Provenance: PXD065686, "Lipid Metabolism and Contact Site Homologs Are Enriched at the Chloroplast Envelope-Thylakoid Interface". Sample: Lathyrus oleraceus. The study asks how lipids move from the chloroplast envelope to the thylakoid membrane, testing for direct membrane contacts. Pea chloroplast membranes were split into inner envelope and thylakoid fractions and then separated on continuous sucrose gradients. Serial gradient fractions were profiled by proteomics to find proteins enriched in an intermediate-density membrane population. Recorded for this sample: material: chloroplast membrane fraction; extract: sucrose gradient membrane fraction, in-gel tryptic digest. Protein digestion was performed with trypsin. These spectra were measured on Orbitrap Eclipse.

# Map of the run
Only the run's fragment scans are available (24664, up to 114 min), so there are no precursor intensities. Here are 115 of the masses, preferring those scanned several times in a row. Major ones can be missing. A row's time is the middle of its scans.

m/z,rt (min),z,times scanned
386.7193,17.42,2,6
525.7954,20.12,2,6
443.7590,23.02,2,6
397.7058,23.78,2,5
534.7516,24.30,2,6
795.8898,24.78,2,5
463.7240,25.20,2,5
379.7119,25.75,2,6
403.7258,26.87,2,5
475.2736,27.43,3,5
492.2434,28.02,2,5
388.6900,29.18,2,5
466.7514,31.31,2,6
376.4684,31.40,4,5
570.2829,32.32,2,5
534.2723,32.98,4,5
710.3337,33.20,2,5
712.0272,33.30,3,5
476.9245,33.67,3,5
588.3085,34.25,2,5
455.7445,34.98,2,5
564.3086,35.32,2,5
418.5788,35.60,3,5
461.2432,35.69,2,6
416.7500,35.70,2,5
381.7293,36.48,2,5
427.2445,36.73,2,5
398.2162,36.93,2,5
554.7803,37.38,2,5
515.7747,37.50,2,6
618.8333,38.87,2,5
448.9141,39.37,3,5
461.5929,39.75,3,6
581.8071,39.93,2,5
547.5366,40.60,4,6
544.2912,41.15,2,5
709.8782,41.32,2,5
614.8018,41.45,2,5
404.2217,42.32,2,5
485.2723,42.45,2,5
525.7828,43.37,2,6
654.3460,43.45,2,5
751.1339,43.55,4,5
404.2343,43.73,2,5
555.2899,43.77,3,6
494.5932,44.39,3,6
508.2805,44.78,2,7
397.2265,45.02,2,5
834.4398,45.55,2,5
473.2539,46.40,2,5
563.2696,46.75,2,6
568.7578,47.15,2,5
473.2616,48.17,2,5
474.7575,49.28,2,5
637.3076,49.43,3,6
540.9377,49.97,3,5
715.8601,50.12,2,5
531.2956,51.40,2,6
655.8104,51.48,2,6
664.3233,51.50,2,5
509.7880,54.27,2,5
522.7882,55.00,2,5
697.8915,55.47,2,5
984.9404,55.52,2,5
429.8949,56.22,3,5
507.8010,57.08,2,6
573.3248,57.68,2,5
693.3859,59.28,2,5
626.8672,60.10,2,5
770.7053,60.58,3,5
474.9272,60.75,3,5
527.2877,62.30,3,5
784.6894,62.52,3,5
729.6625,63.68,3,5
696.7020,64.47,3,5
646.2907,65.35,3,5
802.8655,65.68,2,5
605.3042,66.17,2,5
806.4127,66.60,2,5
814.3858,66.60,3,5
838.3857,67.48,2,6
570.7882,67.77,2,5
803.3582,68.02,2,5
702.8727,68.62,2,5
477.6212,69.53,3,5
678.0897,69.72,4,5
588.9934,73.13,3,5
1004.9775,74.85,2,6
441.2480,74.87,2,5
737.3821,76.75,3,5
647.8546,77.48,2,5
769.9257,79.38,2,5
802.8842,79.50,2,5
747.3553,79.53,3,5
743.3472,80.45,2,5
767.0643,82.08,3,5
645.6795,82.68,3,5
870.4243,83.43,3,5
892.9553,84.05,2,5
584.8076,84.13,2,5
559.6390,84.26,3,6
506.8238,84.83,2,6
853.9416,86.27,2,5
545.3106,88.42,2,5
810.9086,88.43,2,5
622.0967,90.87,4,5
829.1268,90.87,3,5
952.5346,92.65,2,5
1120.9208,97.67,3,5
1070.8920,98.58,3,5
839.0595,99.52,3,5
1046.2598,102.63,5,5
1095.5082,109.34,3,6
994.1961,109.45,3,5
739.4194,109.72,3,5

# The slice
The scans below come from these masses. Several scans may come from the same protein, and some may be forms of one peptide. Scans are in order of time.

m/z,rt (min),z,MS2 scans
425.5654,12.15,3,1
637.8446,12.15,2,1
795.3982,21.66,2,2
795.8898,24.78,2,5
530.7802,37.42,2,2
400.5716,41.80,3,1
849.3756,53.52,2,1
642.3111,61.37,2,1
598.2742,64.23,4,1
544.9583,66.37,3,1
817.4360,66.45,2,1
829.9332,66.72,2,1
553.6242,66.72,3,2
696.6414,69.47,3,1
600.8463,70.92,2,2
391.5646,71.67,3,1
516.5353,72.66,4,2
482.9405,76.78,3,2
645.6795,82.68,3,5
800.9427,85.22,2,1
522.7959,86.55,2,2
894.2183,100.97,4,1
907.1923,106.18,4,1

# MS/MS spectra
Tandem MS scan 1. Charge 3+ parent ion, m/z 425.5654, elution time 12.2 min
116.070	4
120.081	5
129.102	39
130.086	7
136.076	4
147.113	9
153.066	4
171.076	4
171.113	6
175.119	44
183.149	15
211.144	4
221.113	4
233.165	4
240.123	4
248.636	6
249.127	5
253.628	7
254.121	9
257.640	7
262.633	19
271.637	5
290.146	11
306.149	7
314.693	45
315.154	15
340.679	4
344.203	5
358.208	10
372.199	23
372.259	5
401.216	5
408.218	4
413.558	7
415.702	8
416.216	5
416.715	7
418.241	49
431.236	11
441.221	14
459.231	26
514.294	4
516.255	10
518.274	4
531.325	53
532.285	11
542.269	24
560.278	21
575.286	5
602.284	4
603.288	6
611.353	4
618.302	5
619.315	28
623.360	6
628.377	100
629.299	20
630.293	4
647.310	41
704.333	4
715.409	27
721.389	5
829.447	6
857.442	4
Interpretation: RTNSTSPLKDR
ID confidence: very strong, 99%
Peak annotations:
y(1) 175.12
int PL-CO 183.15
int PL 211.14
b(4)-H2O++ 221.11
b(5)-H2O++ 271.64
y(2) 290.15
y(5)++ 314.69
b(6)-H2O++ 315.15
a(3) 344.20
y(6)++ 358.21
b(3) 372.20
y(3)-NH3 401.22
y(3) 418.24
a(4) 431.24
b(4)-H2O 441.22
b(4) 459.23
y(4)-NH3 514.29
y(4) 531.33
a(5) 532.29
b(5)-H2O 542.27
b(5) 560.28
y(5)-NH3 611.35
a(6) 619.32
y(5) 628.38
b(6)-H2O 629.30
b(6) 647.31
y(6) 715.41
a(8) 829.45
b(8) 857.44

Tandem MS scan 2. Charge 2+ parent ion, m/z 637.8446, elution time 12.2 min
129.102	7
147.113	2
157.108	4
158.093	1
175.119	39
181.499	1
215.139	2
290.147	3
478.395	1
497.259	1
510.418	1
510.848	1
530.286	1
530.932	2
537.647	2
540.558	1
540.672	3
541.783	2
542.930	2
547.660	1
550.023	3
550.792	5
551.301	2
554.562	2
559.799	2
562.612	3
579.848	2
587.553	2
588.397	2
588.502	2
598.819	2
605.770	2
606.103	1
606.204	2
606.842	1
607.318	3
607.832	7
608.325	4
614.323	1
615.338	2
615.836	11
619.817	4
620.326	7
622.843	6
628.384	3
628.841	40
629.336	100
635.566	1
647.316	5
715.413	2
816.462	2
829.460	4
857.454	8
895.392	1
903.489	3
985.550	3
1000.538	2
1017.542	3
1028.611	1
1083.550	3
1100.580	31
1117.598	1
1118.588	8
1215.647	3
The same neutral mass as scan 1, in a different charge state and at about the same time. Recurring here: scan 1's b(6), b(8), y(1), y(2), y(5) and y(6).
Interpretation: RTNSTSPLKDR
ID confidence: very strong, 99%
Peak annotations:
y(1)-H2O 157.11
y(1)-NH3 158.09
y(1) 175.12
y(2) 290.15
b(10)-H2O++ 541.78
b(10)++ 550.79
y(10)++ 559.80
y(5) 628.38
p-H2O++ 628.84
p-NH3++ 629.34
b(6) 647.32
y(6) 715.41
y(7) 816.46
a(8) 829.46
b(8) 857.45
y(8) 903.49
b(9) 985.55
y(9) 1017.54
b(10)-NH3 1083.55
b(10) 1100.58
y(10) 1118.59

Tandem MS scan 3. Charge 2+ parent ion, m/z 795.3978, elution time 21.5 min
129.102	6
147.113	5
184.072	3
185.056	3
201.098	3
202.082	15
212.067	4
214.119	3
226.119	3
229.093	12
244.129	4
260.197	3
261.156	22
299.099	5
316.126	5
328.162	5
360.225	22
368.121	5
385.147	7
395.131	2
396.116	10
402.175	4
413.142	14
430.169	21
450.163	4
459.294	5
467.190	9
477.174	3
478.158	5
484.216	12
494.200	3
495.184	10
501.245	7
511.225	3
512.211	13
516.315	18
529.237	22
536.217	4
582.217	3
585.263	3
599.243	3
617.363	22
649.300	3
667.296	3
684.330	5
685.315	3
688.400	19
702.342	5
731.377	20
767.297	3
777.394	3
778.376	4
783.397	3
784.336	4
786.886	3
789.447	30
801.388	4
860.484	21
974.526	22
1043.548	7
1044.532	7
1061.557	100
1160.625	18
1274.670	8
Interpretation: SNNNVSNATATGVVNK
ID confidence: very strong, 99%
Peak annotations:
y(1)-H2O 129.10
y(1) 147.11
b(2)-H2O 184.07
b(2)-NH3 185.06
int NN-CO 201.10
b(2) 202.08
int NV 214.12
int NN 229.09
y(2)-NH3 244.13
y(2) 261.16
b(3)-NH3 299.10
b(3) 316.13
int NNV 328.16
y(3) 360.23
a(4) 402.18
b(4)-NH3 413.14
b(4) 430.17
y(4) 459.29
a(5) 501.25
b(5)-H2O 511.23
b(5)-NH3 512.21
y(5) 516.32
b(5) 529.24
b(6)-NH3 599.24
y(6) 617.36
y(7) 688.40
p-NH3++ 786.89
y(8) 789.45
y(9) 860.48
y(10) 974.53
y(11)-H2O 1043.55
y(11)-NH3 1044.53
y(11) 1061.56
y(12) 1160.63
y(13) 1274.67

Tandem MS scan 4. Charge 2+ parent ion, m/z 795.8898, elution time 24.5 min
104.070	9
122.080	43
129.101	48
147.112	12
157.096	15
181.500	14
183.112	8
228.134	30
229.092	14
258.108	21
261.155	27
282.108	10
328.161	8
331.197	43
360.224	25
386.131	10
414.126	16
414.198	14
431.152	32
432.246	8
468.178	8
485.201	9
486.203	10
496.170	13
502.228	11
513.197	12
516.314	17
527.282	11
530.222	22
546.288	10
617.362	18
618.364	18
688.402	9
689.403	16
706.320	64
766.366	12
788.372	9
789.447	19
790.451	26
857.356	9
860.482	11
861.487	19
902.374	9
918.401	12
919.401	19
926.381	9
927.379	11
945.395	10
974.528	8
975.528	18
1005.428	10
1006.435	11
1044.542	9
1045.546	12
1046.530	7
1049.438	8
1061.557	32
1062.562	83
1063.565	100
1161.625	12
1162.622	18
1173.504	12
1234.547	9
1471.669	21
Compared with scan 3, the neutral mass is about 0.98 Da heavier. Shared peaks include that scan's y(3), y(5), y(6), y(7), y(8), y(9), y(10) and y(11). Moved by the same mass: scan 3's b(4) to 431.15, b(5) to 530.22.
Interpretation: SN[+0.9840]NNVSNATATGVVNK
ID confidence: moderate, 70%
Also possible: SNN[+0.9840]NVSNATATGVVNK (very weak, 20%); SNNN[+0.9840]VSNATATGVVNK (very weak, 5%)
Peak annotations for the first candidate:
y(1)-H2O 129.10
y(1) 147.11
y(2) 261.16
int NNV 328.16
y(3) 360.22
b(4)-NH3 414.13
b(4) 431.15
a(5) 502.23
b(5)-NH3 513.20
y(5) 516.31
b(5) 530.22
y(6) 617.36
y(7) 688.40
y(8) 789.45
y(9) 860.48
y(10) 974.53
y(11) 1061.56

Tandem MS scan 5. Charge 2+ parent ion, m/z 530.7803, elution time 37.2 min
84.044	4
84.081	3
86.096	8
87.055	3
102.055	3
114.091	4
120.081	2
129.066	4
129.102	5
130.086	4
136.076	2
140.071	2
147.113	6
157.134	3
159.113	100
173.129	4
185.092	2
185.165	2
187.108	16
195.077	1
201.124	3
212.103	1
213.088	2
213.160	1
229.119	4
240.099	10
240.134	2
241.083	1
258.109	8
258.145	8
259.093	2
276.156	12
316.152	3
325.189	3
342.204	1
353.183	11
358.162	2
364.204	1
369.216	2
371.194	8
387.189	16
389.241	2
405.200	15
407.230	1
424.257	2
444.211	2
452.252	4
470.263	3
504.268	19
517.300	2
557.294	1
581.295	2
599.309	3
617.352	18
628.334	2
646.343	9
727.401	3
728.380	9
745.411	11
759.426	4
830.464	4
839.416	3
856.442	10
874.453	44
Interpretation: SVEQLVEEK
ID confidence: very strong, 99%
Peak annotations:
imm E-H2O 84.04
imm K-NH3 84.08
imm L/I 86.10
imm E 102.06
y(1)-H2O 129.10
y(1)-NH3 130.09
y(1) 147.11
a(2) 159.11
int LV-CO 185.17
b(2) 187.11
int VE-CO 201.12
int LV 213.16
int VE 229.12
int EQ-H2O 240.10
int EE-H2O 241.08
int EQ 258.11
y(2)-H2O 258.15
int EE 259.09
y(2) 276.16
b(3) 316.15
int LVE 342.20
int EQL-H2O 353.18
int VEE 358.16
y(6)-H2O++ 364.20
int EQL 371.19
y(3)-H2O 387.19
y(3) 405.20
b(4) 444.21
int VEQL 470.26
y(4) 504.27
b(5) 557.29
y(5) 617.35
y(6)-H2O 727.40
y(6)-NH3 728.38
y(6) 745.41
y(7)-H2O 856.44
y(7) 874.45
Probably mixed in: ETAIEQLEK [z=2] - y(3) 389.24, y(4) 517.30, y(5) 646.34, y(6) 759.43, y(7) 830.46

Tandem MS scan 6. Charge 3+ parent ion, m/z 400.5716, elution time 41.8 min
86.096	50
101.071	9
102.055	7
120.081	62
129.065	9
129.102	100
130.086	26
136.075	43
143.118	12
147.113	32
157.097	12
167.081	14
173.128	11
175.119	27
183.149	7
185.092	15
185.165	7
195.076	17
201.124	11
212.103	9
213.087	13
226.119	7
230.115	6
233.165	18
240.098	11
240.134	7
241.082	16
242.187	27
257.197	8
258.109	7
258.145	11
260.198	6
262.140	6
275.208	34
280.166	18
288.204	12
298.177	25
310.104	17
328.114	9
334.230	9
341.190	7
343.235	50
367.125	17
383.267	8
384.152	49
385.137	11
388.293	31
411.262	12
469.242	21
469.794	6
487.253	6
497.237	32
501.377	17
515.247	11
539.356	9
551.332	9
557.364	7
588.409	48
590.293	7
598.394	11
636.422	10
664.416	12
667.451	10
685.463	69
Interpretation: QESGLPSILKK
ID confidence: very strong, 99%
Peak annotations:
imm L/I 86.10
a(1) 101.07
imm E 102.06
y(1)-H2O 129.10
y(1)-NH3 130.09
y(1) 147.11
int PS-CO 157.10
int PS-H2O 167.08
int SI-CO 173.13
int PS 185.09
int SI 201.12
a(2) 230.12
b(2)-H2O 240.10
int SGL-H2O 240.13
b(2)-NH3 241.08
int LK 242.19
y(2)-H2O 257.20
b(2) 258.11
int SGL 258.15
y(2) 275.21
int LPS-H2O 280.17
int LPS 298.18
b(3)-NH3 328.11
y(6)-H2O++ 334.23
y(6)++ 343.24
b(4)-H2O 384.15
b(4)-NH3 385.14
y(3) 388.29
int LPSI 411.26
a(5) 487.25
b(5)-H2O 497.24
y(4) 501.38
b(5) 515.25
int PSILK 539.36
y(5) 588.41
y(6)-H2O 667.45
y(6) 685.46

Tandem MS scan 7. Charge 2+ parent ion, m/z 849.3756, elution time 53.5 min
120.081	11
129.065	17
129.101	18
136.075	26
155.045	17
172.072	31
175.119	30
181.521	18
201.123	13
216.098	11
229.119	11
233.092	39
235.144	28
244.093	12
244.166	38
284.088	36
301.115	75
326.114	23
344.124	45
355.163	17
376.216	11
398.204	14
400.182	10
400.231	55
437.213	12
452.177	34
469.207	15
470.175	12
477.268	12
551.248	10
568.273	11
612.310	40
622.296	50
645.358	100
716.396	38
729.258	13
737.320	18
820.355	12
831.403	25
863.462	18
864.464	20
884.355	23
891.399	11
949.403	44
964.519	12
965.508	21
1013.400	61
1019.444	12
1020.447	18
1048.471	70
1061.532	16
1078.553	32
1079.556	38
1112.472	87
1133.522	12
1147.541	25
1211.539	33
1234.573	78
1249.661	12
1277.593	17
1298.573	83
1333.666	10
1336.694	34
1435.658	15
Interpretation: GNEVSVVEM[+15.9949]DGQFDR
ID confidence: very strong, 99%
Peak annotations:
imm F 120.08
b(2)-NH3 155.05
b(2) 172.07
y(1) 175.12
b(3)-NH3 284.09
b(3) 301.12
b(4) 400.18
y(3) 437.21
b(5)-H2O 469.21
b(6)-H2O 568.27
y(5) 622.30
y(6) 737.32
y(7)-CH4SO 820.36
y(7) 884.36
y(8)-CH4SO 949.40
y(8) 1013.40
y(9)-CH4SO 1048.47
y(9) 1112.47
y(10)-CH4SO 1147.54
y(10) 1211.54
y(11)-CH4SO 1234.57
y(11) 1298.57

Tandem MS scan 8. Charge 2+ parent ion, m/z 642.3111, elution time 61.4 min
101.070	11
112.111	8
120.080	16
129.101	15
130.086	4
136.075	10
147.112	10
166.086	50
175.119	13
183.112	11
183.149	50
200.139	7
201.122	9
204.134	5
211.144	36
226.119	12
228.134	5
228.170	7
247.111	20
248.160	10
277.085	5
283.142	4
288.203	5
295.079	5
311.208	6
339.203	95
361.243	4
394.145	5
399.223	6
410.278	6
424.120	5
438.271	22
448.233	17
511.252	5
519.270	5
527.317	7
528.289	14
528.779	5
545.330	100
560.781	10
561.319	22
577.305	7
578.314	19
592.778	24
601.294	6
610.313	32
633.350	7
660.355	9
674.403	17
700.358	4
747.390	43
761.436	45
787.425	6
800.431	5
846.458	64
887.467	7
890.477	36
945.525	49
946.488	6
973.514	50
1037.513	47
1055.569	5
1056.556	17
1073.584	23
Interpretation: VM[+15.9949]M[+15.9949]ESLLC[+57.0215]LR
ID confidence: very strong, 99%
Peak annotations:
y(1) 175.12
b(2)-CH4SO 183.11
b(2) 247.11
y(2) 288.20
b(3) 394.15
int M[+15.9949]M[+15.9949]E 424.12
y(3) 448.23
y(9)-CH4SO++ 560.78
y(4) 561.32
y(9)++ 592.78
p-CH4SO++ 610.31
y(5) 674.40
y(6) 761.44
y(7) 890.48
y(8)-CH4SO 973.51
y(8) 1037.51

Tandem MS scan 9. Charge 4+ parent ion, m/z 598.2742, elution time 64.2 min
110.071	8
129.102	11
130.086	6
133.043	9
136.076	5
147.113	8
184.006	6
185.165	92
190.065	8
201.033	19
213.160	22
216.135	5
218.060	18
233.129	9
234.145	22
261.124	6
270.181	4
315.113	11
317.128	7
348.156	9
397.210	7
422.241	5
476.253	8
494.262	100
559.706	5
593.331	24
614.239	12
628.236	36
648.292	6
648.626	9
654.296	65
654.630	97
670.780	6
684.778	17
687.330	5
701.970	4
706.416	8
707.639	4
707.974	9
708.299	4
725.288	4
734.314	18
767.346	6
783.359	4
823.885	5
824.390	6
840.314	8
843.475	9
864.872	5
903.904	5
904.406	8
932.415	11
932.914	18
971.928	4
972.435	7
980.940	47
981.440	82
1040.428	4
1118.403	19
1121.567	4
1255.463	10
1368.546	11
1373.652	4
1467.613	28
Interpretation: LVGC[+57.0215]PGC[+57.0215]LC[+57.0215]HDYDHIVPYSK
ID confidence: very strong, 99%
Peak annotations:
imm H 110.07
y(1)-H2O 129.10
y(1)-NH3 130.09
imm C(cam) 133.04
imm Y 136.08
y(1) 147.11
a(2) 185.17
int GC[+57.0215]-CO 190.07
b(2) 213.16
y(2)-H2O 216.14
int GC[+57.0215] 218.06
int PY-CO 233.13
y(2) 234.15
int PY 261.12
b(3) 270.18
int GC[+57.0215]P 315.11
int VGC[+57.0215] 317.13
int PYS 348.16
y(3) 397.21
y(7)++ 422.24
y(4)-H2O 476.25
y(4) 494.26
y(5) 593.33
y(16)+++ 654.30
y(16)+++ isotope 654.63
y(11)++ 687.33
y(6) 706.42
y(17)+++ 707.64
int PGC[+57.0215]LC[+57.0215]H 725.29
y(12)++ 767.35
y(13)++ 823.89
y(13)++ isotope 824.39
y(7) 843.48
y(14)++ 903.90
y(14)++ isotope 904.41
y(15)++ 932.42
y(15)++ isotope 932.91
y(16)-H2O++ 971.93
y(16)-NH3++ 972.44
y(16)++ 980.94
y(16)++ isotope 981.44
y(9) 1121.57
y(11) 1373.65

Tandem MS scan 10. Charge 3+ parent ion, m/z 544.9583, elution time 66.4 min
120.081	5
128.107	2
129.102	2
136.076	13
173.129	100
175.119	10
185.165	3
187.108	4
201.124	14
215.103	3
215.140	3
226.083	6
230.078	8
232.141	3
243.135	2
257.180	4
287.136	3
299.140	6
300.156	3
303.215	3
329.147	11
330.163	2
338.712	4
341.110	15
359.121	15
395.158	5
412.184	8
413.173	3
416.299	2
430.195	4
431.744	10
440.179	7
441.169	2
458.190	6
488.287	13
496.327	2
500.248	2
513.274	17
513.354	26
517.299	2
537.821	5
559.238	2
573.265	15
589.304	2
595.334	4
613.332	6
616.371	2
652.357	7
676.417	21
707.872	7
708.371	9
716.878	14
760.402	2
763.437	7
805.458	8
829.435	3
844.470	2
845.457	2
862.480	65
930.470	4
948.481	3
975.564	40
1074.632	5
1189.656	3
Interpretation: SLENDVLGEYPIKR
ID confidence: very strong, 99%
Peak annotations:
imm Y 136.08
a(2) 173.13
y(1) 175.12
int DV-CO 187.11
b(2) 201.12
int DV 215.10
int LE-CO 215.14
int ND 230.08
int LE 243.14
y(4)++ 257.18
int LGE 300.16
y(2) 303.22
int NDV 329.15
y(5)++ 338.71
int END-H2O 341.11
int END 359.12
y(3) 416.30
y(7)++ 431.74
int ENDV 458.19
y(8)++ 488.29
y(4)-NH3 496.33
y(4) 513.35
y(9)++ 537.82
b(5) 559.24
y(10)++ 595.33
y(11)++ 652.36
y(5) 676.42
y(12)-H2O++ 707.87
y(12)-NH3++ 708.37
y(12)++ 716.88
y(6) 805.46
y(7)-H2O 844.47
y(7)-NH3 845.46
y(7) 862.48
y(8) 975.56
y(9) 1074.63
y(10) 1189.66

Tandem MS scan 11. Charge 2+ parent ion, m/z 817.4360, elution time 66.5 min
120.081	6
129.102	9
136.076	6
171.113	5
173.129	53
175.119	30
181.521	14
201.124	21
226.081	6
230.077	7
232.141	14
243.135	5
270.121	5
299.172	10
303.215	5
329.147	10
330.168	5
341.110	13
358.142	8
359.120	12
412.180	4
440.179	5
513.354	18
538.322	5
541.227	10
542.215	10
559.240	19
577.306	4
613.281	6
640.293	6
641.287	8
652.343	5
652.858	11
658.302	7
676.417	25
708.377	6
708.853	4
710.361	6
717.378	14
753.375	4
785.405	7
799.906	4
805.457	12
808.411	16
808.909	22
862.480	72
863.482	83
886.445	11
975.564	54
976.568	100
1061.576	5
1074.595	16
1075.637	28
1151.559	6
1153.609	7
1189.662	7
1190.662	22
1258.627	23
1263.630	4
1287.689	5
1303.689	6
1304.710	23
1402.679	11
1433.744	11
Interpretation: SLENDVLGEYPIKR via the M+1 peak
ID confidence: very strong, 99%
Peak annotations:
imm Y 136.08
int LG 171.11
a(2) 173.13
y(1) 175.12
b(2) 201.12
int ND 230.08
int LE 243.14
y(2) 303.22
int NDV 329.15
b(3) 330.17
int END-H2O 341.11
int END 359.12
y(4) 513.35
b(5)-H2O 541.23
b(5)-NH3 542.22
b(5) 559.24
b(6)-H2O 640.29
b(6)-NH3 641.29
b(6) 658.30
y(5) 676.42
b(7)-H2O 753.38
y(6) 805.46
p-NH3++ 808.41
p-NH3++ isotope 808.91
y(7) 862.48
y(7) isotope 863.48
y(8) 975.56
y(8) isotope 976.57
y(10) 1189.66
y(10) isotope 1190.66
y(11) 1303.69

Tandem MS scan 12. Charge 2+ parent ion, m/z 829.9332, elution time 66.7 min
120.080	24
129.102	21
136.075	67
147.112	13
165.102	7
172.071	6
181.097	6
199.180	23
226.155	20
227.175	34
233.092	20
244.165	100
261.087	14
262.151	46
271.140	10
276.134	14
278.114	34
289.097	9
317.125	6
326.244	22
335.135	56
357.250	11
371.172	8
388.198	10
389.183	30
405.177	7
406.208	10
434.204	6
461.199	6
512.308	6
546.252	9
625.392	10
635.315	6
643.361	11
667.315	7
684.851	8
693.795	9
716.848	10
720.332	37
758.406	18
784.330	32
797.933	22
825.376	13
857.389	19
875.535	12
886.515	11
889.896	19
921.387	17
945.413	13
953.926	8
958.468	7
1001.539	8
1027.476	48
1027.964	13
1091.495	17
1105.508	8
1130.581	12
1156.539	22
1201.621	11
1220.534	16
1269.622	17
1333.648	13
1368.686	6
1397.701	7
Interpretation: ILVIEGLHPM[+15.9949]YDSR
ID confidence: very strong, 99%
Peak annotations:
imm Y 136.08
a(2) 199.18
b(2) 227.18
y(2) 262.15
b(3) 326.24
y(7)++ 461.20
y(9)++ 546.25
b(6) 625.39
y(11)-CH4SO++ 635.32
y(11)++ 667.32
y(12)-CH4SO++ 684.85
y(12)++ 716.85
y(6)-CH4SO 720.33
y(6) 784.33
p-CH4SO++ 797.93
y(7)-CH4SO 857.39
b(8) 875.54
y(7) 921.39
y(9) 1091.50
y(10)-CH4SO 1156.54
y(10) 1220.53
y(11)-CH4SO 1269.62
y(12)-CH4SO 1368.69
Probably mixed in: YNGVFQEC[+57.0215]C[+57.0215]QAEDKGAC[+57.0215]LLPK [z=3] - y(1) 147.11, y(2) 244.17, b(2) 278.11, b(3) 335.14, y(3) 357.25, b(4) 434.20, y(8) 886.52, y(9) 1001.54, y(10) 1130.58, y(11) 1201.62

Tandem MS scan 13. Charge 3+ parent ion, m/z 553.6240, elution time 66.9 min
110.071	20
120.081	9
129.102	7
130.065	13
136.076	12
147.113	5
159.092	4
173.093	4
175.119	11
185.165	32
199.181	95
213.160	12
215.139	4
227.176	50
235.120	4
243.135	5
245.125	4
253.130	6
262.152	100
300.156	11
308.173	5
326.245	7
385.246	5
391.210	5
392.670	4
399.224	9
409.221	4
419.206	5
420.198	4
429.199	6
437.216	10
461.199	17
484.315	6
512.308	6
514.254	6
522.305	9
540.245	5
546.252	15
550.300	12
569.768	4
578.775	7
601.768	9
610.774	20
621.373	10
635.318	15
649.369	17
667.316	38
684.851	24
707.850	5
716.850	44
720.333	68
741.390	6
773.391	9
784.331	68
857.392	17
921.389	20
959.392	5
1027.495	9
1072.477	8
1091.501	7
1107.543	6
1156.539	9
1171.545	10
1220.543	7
Same neutral mass as scan 12, at another charge and at about the same time. The peaks in common include that scan's y(6), y(7), y(7)++, y(9), y(9)++, y(10), y(11)++ and y(12)++.
Interpretation: ILVIEGLHPM[+15.9949]YDSR
ID confidence: very strong, 99%
Peak annotations:
imm H 110.07
imm Y 136.08
y(1) 175.12
int LV-CO 185.17
a(2) 199.18
int LV 213.16
int IE-CO 215.14
b(2) 227.18
int HP 235.12
int IE 243.14
y(2)-NH3 245.13
y(2) 262.15
int IEG 300.16
int GLH 308.17
b(3) 326.25
y(6)++ 392.67
int VIEG 399.22
y(7)-CH4SO++ 429.20
int EGLH 437.22
y(7)++ 461.20
y(9)-CH4SO++ 514.25
y(4) 540.25
y(9)++ 546.25
y(10)-CH4SO++ 578.78
y(10)-H2O++ 601.77
y(10)++ 610.77
y(11)-CH4SO++ 635.32
y(11)++ 667.32
y(12)-CH4SO++ 684.85
y(12)-H2O++ 707.85
y(12)++ 716.85
y(6)-CH4SO 720.33
y(13)-CH4SO++ 741.39
y(13)++ 773.39
y(6) 784.33
y(7)-CH4SO 857.39
y(7) 921.39
y(9)-CH4SO 1027.50
y(9) 1091.50
y(10)-CH4SO 1156.54
y(10) 1220.54

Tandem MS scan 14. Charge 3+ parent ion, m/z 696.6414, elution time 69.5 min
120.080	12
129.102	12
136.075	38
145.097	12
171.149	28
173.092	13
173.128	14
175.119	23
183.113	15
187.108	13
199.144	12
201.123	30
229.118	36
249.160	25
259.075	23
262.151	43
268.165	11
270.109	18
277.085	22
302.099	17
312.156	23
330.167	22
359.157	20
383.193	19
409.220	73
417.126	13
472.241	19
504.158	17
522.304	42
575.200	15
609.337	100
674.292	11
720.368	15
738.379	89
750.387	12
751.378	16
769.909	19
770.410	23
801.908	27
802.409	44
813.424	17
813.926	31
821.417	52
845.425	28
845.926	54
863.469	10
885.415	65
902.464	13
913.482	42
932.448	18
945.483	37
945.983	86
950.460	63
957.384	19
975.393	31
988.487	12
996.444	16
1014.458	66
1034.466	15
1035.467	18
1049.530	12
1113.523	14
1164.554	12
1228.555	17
Interpretation: LDTAASDGEDVEM[+15.9949]ESLFSR
ID confidence: very strong, 99%
Peak annotations:
imm F 120.08
int TA-CO 145.10
int TA 173.09
y(1) 175.12
a(2) 201.12
b(2) 229.12
int EM[+15.9949]-H2O 259.08
y(2) 262.15
int EM[+15.9949] 277.09
int DGE 302.10
b(3)-H2O 312.16
b(3) 330.17
int DTAA 359.16
b(4)-H2O 383.19
y(3) 409.22
int DGED 417.13
b(5) 472.24
y(4) 522.30
y(5) 609.34
y(6)-H2O 720.37
y(6) 738.38
y(7)-CH4SO 821.42
y(7) 885.42
y(8)-CH4SO 950.46
b(10)-H2O 957.38
b(10) 975.39
y(8)-H2O 996.44
y(8) 1014.46
y(9)-CH4SO 1049.53
y(9) 1113.52
y(10)-CH4SO 1164.55
y(10) 1228.56

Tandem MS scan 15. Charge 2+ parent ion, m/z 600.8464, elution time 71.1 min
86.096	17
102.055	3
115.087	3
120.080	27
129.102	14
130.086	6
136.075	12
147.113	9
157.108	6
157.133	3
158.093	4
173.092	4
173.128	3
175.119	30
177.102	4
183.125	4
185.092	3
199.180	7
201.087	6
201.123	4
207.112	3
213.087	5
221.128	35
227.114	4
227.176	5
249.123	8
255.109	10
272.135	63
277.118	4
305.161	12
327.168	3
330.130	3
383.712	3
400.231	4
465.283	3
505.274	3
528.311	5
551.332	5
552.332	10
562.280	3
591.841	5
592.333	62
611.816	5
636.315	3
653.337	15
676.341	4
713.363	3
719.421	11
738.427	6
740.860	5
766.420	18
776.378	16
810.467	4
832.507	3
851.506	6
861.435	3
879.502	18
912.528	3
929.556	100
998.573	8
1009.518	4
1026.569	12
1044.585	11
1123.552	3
Interpretation: RDPLGNLIFR
ID confidence: very strong, 99%
Peak annotations:
imm L/I 86.10
imm F 120.08
y(1)-H2O 157.11
y(1)-NH3 158.09
y(1) 175.12
int DP-CO 185.09
int LI-CO 199.18
int DP 213.09
int LI 227.18
b(2)-NH3 255.11
b(2) 272.14
y(2)-NH3 305.16
b(6)++ 327.17
b(7)++ 383.71
y(8)++ 465.28
b(9)-NH3++ 505.27
p-H2O++ 591.84
p-NH3++ 592.33
b(6)-NH3 636.32
b(6) 653.34
y(6) 719.42
a(7) 738.43
b(7) 766.42
y(7) 832.51
a(8) 851.51
b(8) 879.50
y(8)-NH3 912.53
y(8) 929.56
a(9) 998.57
b(9) 1026.57
y(9) 1044.59

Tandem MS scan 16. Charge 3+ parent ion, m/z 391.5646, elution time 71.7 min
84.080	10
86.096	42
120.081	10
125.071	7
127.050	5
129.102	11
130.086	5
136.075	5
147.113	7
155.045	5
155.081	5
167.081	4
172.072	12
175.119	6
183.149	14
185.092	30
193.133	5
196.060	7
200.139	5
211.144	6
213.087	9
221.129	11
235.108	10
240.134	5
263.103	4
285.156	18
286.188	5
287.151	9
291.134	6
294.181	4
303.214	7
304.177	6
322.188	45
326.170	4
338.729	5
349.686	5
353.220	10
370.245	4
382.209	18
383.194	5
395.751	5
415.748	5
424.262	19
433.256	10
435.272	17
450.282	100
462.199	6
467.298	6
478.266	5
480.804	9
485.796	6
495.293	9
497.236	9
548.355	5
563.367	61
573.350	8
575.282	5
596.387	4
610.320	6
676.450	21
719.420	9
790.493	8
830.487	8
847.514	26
Interpretation: DPLGNLIFRK
ID confidence: very strong, 99%
Peak annotations:
imm K-NH3 84.08
imm L/I 86.10
imm F 120.08
y(1)-H2O 129.10
y(1)-NH3 130.09
y(1) 147.11
int GN 172.07
int PL-CO 183.15
a(2) 185.09
int PL 211.14
b(2) 213.09
int LGN 285.16
y(2)-NH3 286.19
y(2) 303.21
int FR 304.18
b(3) 326.17
y(5)++ 338.73
y(9)+++ 353.22
int PLGN 382.21
b(4) 383.19
y(6)++ 395.75
y(7)-NH3++ 415.75
y(7)++ 424.26
y(3)-NH3 433.26
y(3) 450.28
y(8)++ 480.80
int PLGNL 495.29
b(5) 497.24
y(4) 563.37
b(6) 610.32
y(5) 676.45
y(6) 790.49
y(7)-NH3 830.49
y(7) 847.51

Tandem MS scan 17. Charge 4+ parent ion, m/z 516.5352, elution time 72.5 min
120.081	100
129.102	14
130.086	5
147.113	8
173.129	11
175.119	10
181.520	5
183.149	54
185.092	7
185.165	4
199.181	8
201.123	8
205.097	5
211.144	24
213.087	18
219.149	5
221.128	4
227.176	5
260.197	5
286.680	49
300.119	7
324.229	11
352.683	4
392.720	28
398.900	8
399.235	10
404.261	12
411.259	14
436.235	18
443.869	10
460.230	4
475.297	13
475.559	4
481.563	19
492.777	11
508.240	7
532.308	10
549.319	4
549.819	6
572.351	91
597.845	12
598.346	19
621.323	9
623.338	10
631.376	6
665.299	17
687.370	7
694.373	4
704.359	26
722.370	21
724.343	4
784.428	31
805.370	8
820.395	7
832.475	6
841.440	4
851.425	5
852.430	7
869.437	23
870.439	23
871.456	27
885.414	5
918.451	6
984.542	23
Interpretation: KYSEITFPILSPDPATKR
ID confidence: very strong, 99%
Peak annotations:
imm F 120.08
int LS-CO 173.13
y(1) 175.12
int PI-CO 183.15
int SP 185.09
int IL-CO 199.18
int LS 201.12
int PI 211.14
int PD 213.09
int IL 227.18
y(5)++ 286.68
int SPD 300.12
int PIL 324.23
b(6)-H2O++ 352.68
y(7)++ 392.72
y(11)+++ 398.90
y(11)+++ isotope 399.24
y(3) 404.26
int PILS 411.26
y(8)++ 436.24
y(4) 475.30
y(9)++ 492.78
b(4) 508.24
y(10)++ 549.32
y(5) 572.35
y(11)++ 597.85
b(5) 621.32
int PILSPD 623.34
y(6) 687.37
a(6) 694.37
b(6)-H2O 704.36
b(6) 722.37
y(7) 784.43
a(7) 841.44
b(7)-H2O 851.43
b(7) 869.44
b(7) isotope 870.44
y(8) 871.46
y(9) 984.54
Probably mixed in: KEDIDGFLVGGASLK [z=3] - y(1) 147.11, y(2) 260.20, y(6) 532.31, y(7) 631.38, b(7) 805.37, b(8) 918.45

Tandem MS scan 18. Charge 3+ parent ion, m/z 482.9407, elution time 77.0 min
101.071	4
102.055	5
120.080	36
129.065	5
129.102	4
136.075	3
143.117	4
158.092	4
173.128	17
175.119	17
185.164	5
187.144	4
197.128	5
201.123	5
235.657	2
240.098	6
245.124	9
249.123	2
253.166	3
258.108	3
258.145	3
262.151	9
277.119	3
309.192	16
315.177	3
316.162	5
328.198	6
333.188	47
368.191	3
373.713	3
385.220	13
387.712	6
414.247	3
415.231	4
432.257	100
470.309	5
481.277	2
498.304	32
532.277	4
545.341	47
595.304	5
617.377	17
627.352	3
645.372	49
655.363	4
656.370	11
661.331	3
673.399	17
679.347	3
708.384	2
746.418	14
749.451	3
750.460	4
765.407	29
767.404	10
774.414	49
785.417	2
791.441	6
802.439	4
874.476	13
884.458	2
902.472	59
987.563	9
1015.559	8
Interpretation: IRDLFEQIVASR
ID confidence: very strong, 99%
Peak annotations:
imm Q 101.07
imm E 102.06
imm F 120.08
y(1)-NH3 158.09
y(1) 175.12
int EQ-H2O 240.10
y(2)-NH3 245.12
int FE-CO 249.12
b(2)-NH3 253.17
int EQ 258.11
int VAS 258.15
y(2) 262.15
int FE 277.12
y(3)-H2O 315.18
y(3)-NH3 316.16
y(6)-H2O++ 328.20
y(3) 333.19
b(3)-NH3 368.19
b(3) 385.22
b(6)++ 387.71
y(4)-H2O 414.25
y(4)-NH3 415.23
y(4) 432.26
a(4) 470.31
b(4)-NH3 481.28
b(4) 498.30
y(5) 545.34
a(5) 617.38
b(5) 645.37
y(6)-NH3 656.37
y(6) 673.40
a(6) 746.42
b(6) 774.41
y(7)-NH3 785.42
y(7) 802.44
a(7) 874.48
b(7)-H2O 884.46
b(7) 902.47
a(8) 987.56
b(8) 1015.56

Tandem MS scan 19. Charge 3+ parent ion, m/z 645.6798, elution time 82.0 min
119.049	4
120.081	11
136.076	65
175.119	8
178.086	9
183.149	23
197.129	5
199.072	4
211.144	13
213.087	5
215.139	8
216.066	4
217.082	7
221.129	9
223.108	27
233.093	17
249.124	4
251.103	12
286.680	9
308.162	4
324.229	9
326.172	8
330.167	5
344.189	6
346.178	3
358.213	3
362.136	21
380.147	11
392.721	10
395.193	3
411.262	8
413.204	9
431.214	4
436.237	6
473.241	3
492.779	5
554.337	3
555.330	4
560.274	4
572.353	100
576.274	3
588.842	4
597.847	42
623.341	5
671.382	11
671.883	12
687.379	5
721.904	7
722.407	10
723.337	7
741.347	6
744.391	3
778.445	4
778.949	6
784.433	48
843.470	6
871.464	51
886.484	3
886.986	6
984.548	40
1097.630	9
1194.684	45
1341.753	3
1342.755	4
Against scan 17, the neutral mass is about 128.09 Da lighter. Shared peaks include that scan's y(6), y(7), y(7)++, y(8), y(8)++, y(9), y(9)++ and y(11)++. Shifted by that mass: that scan's b(4) to 380.15 (b(3) here), b(7) to 741.35 (b(6) here).
Interpretation: YSEITFPILSPDPATKR
ID confidence: very strong, 99%
Peak annotations:
imm F 120.08
imm Y 136.08
y(1) 175.12
int PI-CO 183.15
int IT-H2O 197.13
int SE-H2O 199.07
int PI 211.14
int PD 213.09
int IT 215.14
int SE 217.08
int TF-CO 221.13
a(2) 223.11
b(2)-H2O 233.09
int TF 249.12
b(2) 251.10
y(5)++ 286.68
int PIL 324.23
int SEI 330.17
int TFP 346.18
int FPI 358.21
b(3)-H2O 362.14
b(3) 380.15
y(7)++ 392.72
int PILS 411.26
int LSPD 413.20
int SEIT 431.21
y(8)++ 436.24
y(9)++ 492.78
y(5)-H2O 554.34
y(5)-NH3 555.33
y(5) 572.35
y(11)-H2O++ 588.84
y(11)++ 597.85
int PILSPD 623.34
y(12)++ 671.38
y(12)++ isotope 671.88
y(6) 687.38
y(13)++ 721.90
y(13)++ isotope 722.41
b(6)-H2O 723.34
b(6) 741.35
y(14)++ 778.45
y(14)++ isotope 778.95
y(7) 784.43
y(8) 871.46
y(16)++ 886.48
y(16)++ isotope 886.99
y(9) 984.55
y(10) 1097.63
y(11) 1194.68
y(12) 1341.75
y(12) isotope 1342.76

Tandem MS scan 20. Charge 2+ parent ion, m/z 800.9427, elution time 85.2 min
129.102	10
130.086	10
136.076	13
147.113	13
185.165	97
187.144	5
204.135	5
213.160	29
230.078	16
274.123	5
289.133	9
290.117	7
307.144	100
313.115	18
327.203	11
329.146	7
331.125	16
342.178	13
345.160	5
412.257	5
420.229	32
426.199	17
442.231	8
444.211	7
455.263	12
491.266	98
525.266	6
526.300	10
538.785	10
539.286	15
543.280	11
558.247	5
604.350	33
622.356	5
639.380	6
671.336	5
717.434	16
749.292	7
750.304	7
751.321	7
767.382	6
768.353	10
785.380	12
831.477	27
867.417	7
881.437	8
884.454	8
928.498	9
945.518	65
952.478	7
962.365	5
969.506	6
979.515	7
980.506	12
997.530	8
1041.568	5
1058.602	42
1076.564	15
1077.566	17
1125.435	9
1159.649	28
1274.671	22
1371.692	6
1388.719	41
Interpretation: LVNDTLNNLIAIC[+57.0215]K
ID confidence: very strong, 99%
Peak annotations:
y(1)-H2O 129.10
y(1)-NH3 130.09
y(1) 147.11
a(2) 185.17
b(2) 213.16
int ND 230.08
int IC[+57.0215] 274.12
y(2)-H2O 289.13
y(2)-NH3 290.12
y(2) 307.14
int NDT-H2O 313.12
b(3) 327.20
int VND 329.15
int NDT 331.13
int LNN 342.18
int AIC[+57.0215] 345.16
int NLIA 412.26
y(3) 420.23
b(4) 442.23
int NDTL 444.21
int LNNL 455.26
y(4) 491.27
b(5)-H2O 525.27
b(5) 543.28
y(5) 604.35
y(6) 717.43
y(7) 831.48
b(8)-NH3 867.42
b(8) 884.45
y(8)-NH3 928.50
y(8) 945.52
b(9)-H2O 979.52
b(9)-NH3 980.51
b(9) 997.53
y(9)-NH3 1041.57
y(9) 1058.60
y(10) 1159.65
y(11) 1274.67
y(12)-NH3 1371.69
y(12) 1388.72

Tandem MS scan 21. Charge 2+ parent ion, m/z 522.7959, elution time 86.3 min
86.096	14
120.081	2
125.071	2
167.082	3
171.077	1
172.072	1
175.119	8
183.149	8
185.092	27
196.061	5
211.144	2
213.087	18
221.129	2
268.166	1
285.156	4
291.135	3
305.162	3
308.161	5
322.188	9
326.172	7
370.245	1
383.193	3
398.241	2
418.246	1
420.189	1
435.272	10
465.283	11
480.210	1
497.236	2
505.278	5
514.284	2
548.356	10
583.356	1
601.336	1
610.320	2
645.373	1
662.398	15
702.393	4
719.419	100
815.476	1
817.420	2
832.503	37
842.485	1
Compared with scan 16, this peptide measures about 128.09 Da lighter. The peaks in common include scan 16's b(2), b(3), b(4), b(5) and b(6). Shifted by that mass: scan 16's y(2) to 175.12 (y(1) here), y(3) to 322.19 (y(2) here), y(4) to 435.27 (y(3) here), y(5) to 548.36 (y(4) here), y(6) to 662.40 (y(5) here).
Interpretation: DPLGNLIFR
ID confidence: very strong, 99%
Peak annotations:
imm L/I 86.10
imm F 120.08
int GN 172.07
y(1) 175.12
int PL-CO 183.15
a(2) 185.09
int PL 211.14
b(2) 213.09
int PLG 268.17
int LGN 285.16
y(2)-NH3 305.16
b(3)-H2O 308.16
y(2) 322.19
b(3) 326.17
b(4) 383.19
int LGNL 398.24
y(3)-NH3 418.25
y(3) 435.27
y(8)++ 465.28
b(5)-NH3 480.21
b(5) 497.24
p-NH3++ 514.28
y(4) 548.36
b(6) 610.32
y(5)-NH3 645.37
y(5) 662.40
y(6)-NH3 702.39
y(6) 719.42
y(7)-NH3 815.48
y(7) 832.50

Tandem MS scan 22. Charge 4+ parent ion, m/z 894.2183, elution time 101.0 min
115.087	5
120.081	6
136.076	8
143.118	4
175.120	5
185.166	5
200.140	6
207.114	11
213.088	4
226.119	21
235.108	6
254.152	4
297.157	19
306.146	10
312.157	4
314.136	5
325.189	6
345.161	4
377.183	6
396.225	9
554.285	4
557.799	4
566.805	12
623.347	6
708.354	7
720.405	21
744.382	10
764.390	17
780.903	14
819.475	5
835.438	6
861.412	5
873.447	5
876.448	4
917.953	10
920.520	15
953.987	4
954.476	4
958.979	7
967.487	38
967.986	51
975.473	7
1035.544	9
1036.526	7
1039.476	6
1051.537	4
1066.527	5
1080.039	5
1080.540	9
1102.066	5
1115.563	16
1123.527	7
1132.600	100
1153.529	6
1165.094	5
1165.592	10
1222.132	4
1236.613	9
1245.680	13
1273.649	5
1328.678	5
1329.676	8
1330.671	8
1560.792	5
Interpretation: IVC[+57.0215]ANC[+57.0215]HLANKPVDIEVPQAVLPDTVFEAVVR
ID confidence: strong, 90%
Peak annotations:
imm F 120.08
y(1) 175.12
a(2) 185.17
int PD 213.09
int PQ 226.12
int PQA 297.16
int PVD 312.16
int PDT 314.14
int VPQ 325.19
int VPQA 396.23
int PVDIE 554.29
y(10)-H2O++ 557.80
y(10)++ 566.81
y(11)++ 623.35
y(6) 720.41
y(7) 819.48
b(16)++ 917.95
y(8) 920.52
b(17)-NH3++ 958.98
b(17)++ 967.49
b(17)++ isotope 967.99
y(9) 1035.54
b(9) 1039.48
b(19)++ 1080.04
b(19)++ isotope 1080.54
b(20)++ 1115.56
y(10) 1132.60
b(10) 1153.53
b(21)++ 1165.09
b(21)++ isotope 1165.59
y(11) 1245.68

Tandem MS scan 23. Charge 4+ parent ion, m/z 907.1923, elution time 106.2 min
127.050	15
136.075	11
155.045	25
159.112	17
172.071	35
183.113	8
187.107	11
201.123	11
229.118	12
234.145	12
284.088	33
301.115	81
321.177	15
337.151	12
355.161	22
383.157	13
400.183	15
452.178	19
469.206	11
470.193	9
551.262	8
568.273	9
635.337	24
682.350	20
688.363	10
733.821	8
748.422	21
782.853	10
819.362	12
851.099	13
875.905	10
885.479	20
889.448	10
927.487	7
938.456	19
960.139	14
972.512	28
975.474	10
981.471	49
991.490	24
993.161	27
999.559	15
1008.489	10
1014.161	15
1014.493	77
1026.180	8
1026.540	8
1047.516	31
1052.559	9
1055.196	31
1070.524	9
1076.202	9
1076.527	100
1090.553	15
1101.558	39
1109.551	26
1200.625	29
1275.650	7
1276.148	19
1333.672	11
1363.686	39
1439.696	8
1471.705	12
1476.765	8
Against scan 7, the neutral mass is about 1928.00 Da heavier. Recurring here: that scan's b(2), b(3) and b(4).
Interpretation: GNEVSVVEM[+15.9949]DGQFDRLDELIYVESHLSNLSSK
ID confidence: very strong, 99%
Peak annotations:
imm Y 136.08
b(2)-NH3 155.05
int VS-CO 159.11
b(2) 172.07
int LS-H2O 183.11
int VS 187.11
int LS 201.12
int EV 229.12
y(2) 234.15
b(3)-NH3 284.09
b(3) 301.12
y(3) 321.18
b(4)-NH3 383.16
b(4) 400.18
b(5)-H2O 469.21
b(5)-NH3 470.19
b(6)-H2O 568.27
y(6) 635.34
y(12)++ 682.35
y(7) 748.42
y(8) 885.48
y(9) 972.51
y(26)+++ 1014.16
y(28)+++ 1076.20
y(10) 1101.56
y(11) 1200.63
y(22)++ 1275.65
y(22)++ isotope 1276.15
y(12) 1363.69
y(13) 1476.77

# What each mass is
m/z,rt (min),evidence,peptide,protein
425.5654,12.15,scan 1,RTNSTSPLKDR,HNH nuclease domain-containing protein (A0A9D5ALM9)
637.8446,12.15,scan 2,RTNSTSPLKDR,HNH nuclease domain-containing protein (A0A9D5ALM9)
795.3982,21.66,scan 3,SNNNVSNATATGVVNK,a variant or close relative of petA
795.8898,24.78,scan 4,SN[+0.9840]NNVSNATATGVVNK (site uncertain),a variant or close relative of petA
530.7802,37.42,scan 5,SVEQLVEEK,"Protein LUTEIN DEFICIENT 5, chloroplastic (A0A9D4XWY2)"
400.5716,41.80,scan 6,QESGLPSILKK,"Protein LUTEIN DEFICIENT 5, chloroplastic (A0A9D4XWY2)"
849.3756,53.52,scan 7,GNEVSVVEM[+15.9949]DGQFDR,Phosphoribulokinase (A0A9D4YIG8)
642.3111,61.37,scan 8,VM[+15.9949]M[+15.9949]ESLLC[+57.0215]LR,HEMB
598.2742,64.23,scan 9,LVGC[+57.0215]PGC[+57.0215]LC[+57.0215]HDYDHIVPYSK,HNH nuclease domain-containing protein (A0A9D5ALM9)
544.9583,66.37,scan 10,SLENDVLGEYPIKR,"Protein LUTEIN DEFICIENT 5, chloroplastic (A0A9D4XWY2)"
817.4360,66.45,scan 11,SLENDVLGEYPIKR via the M+1 peak,"Protein LUTEIN DEFICIENT 5, chloroplastic (A0A9D4XWY2)"
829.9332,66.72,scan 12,ILVIEGLHPM[+15.9949]YDSR,Phosphoribulokinase (A0A9D4YIG8)
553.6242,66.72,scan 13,ILVIEGLHPM[+15.9949]YDSR,Phosphoribulokinase (A0A9D4YIG8)
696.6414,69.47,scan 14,LDTAASDGEDVEM[+15.9949]ESLFSR,"Protein LUTEIN DEFICIENT 5, chloroplastic (A0A9D4XWY2)"
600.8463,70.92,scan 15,RDPLGNLIFR,HNH nuclease domain-containing protein (A0A9D5ALM9)
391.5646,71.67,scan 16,DPLGNLIFRK,HNH nuclease domain-containing protein (A0A9D5ALM9)
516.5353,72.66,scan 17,KYSEITFPILSPDPATKR,petA
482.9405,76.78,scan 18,IRDLFEQIVASR,Phosphoribulokinase (A0A9D4YIG8)
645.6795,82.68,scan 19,YSEITFPILSPDPATKR,petA
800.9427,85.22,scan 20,LVNDTLNNLIAIC[+57.0215]K,"Protein LUTEIN DEFICIENT 5, chloroplastic (A0A9D4XWY2)"
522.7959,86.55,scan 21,DPLGNLIFR,HNH nuclease domain-containing protein (A0A9D5ALM9)
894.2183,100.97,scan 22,IVC[+57.0215]ANC[+57.0215]HLANKPVDIEVPQAVLPDTVFEAVVR,petA
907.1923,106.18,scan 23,GNEVSVVEM[+15.9949]DGQFDRLDELIYVESHLSNLSSK,Phosphoribulokinase (A0A9D4YIG8)

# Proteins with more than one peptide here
- Scans 1, 2, 9, 15, 16 and 21: 5 peptides of HNH nuclease domain-containing protein (KIW84_041654, A0A9D5ALM9). These scans cover residues 21-31 and 101-131 of its 199 residues.
- Scans 3, 4, 17, 19 and 22: 4 peptides of Cytochrome f (petA, P00155) or of its close relatives.
- Scans 5, 6, 10, 11, 14 and 20: 5 peptides of Protein LUTEIN DEFICIENT 5, chloroplastic (KIW84_033458, A0A9D4XWY2). These scans cover residues 79-87, 105-115, 255-273, 340-353 and 472-485 of its 633 residues.
- Scans 7, 12, 13, 18 and 23: 4 peptides of Phosphoribulokinase (KIW84_024088, A0A9D4YIG8). These scans cover residues 180-193, 325-356 and 389-400 of its 410 residues.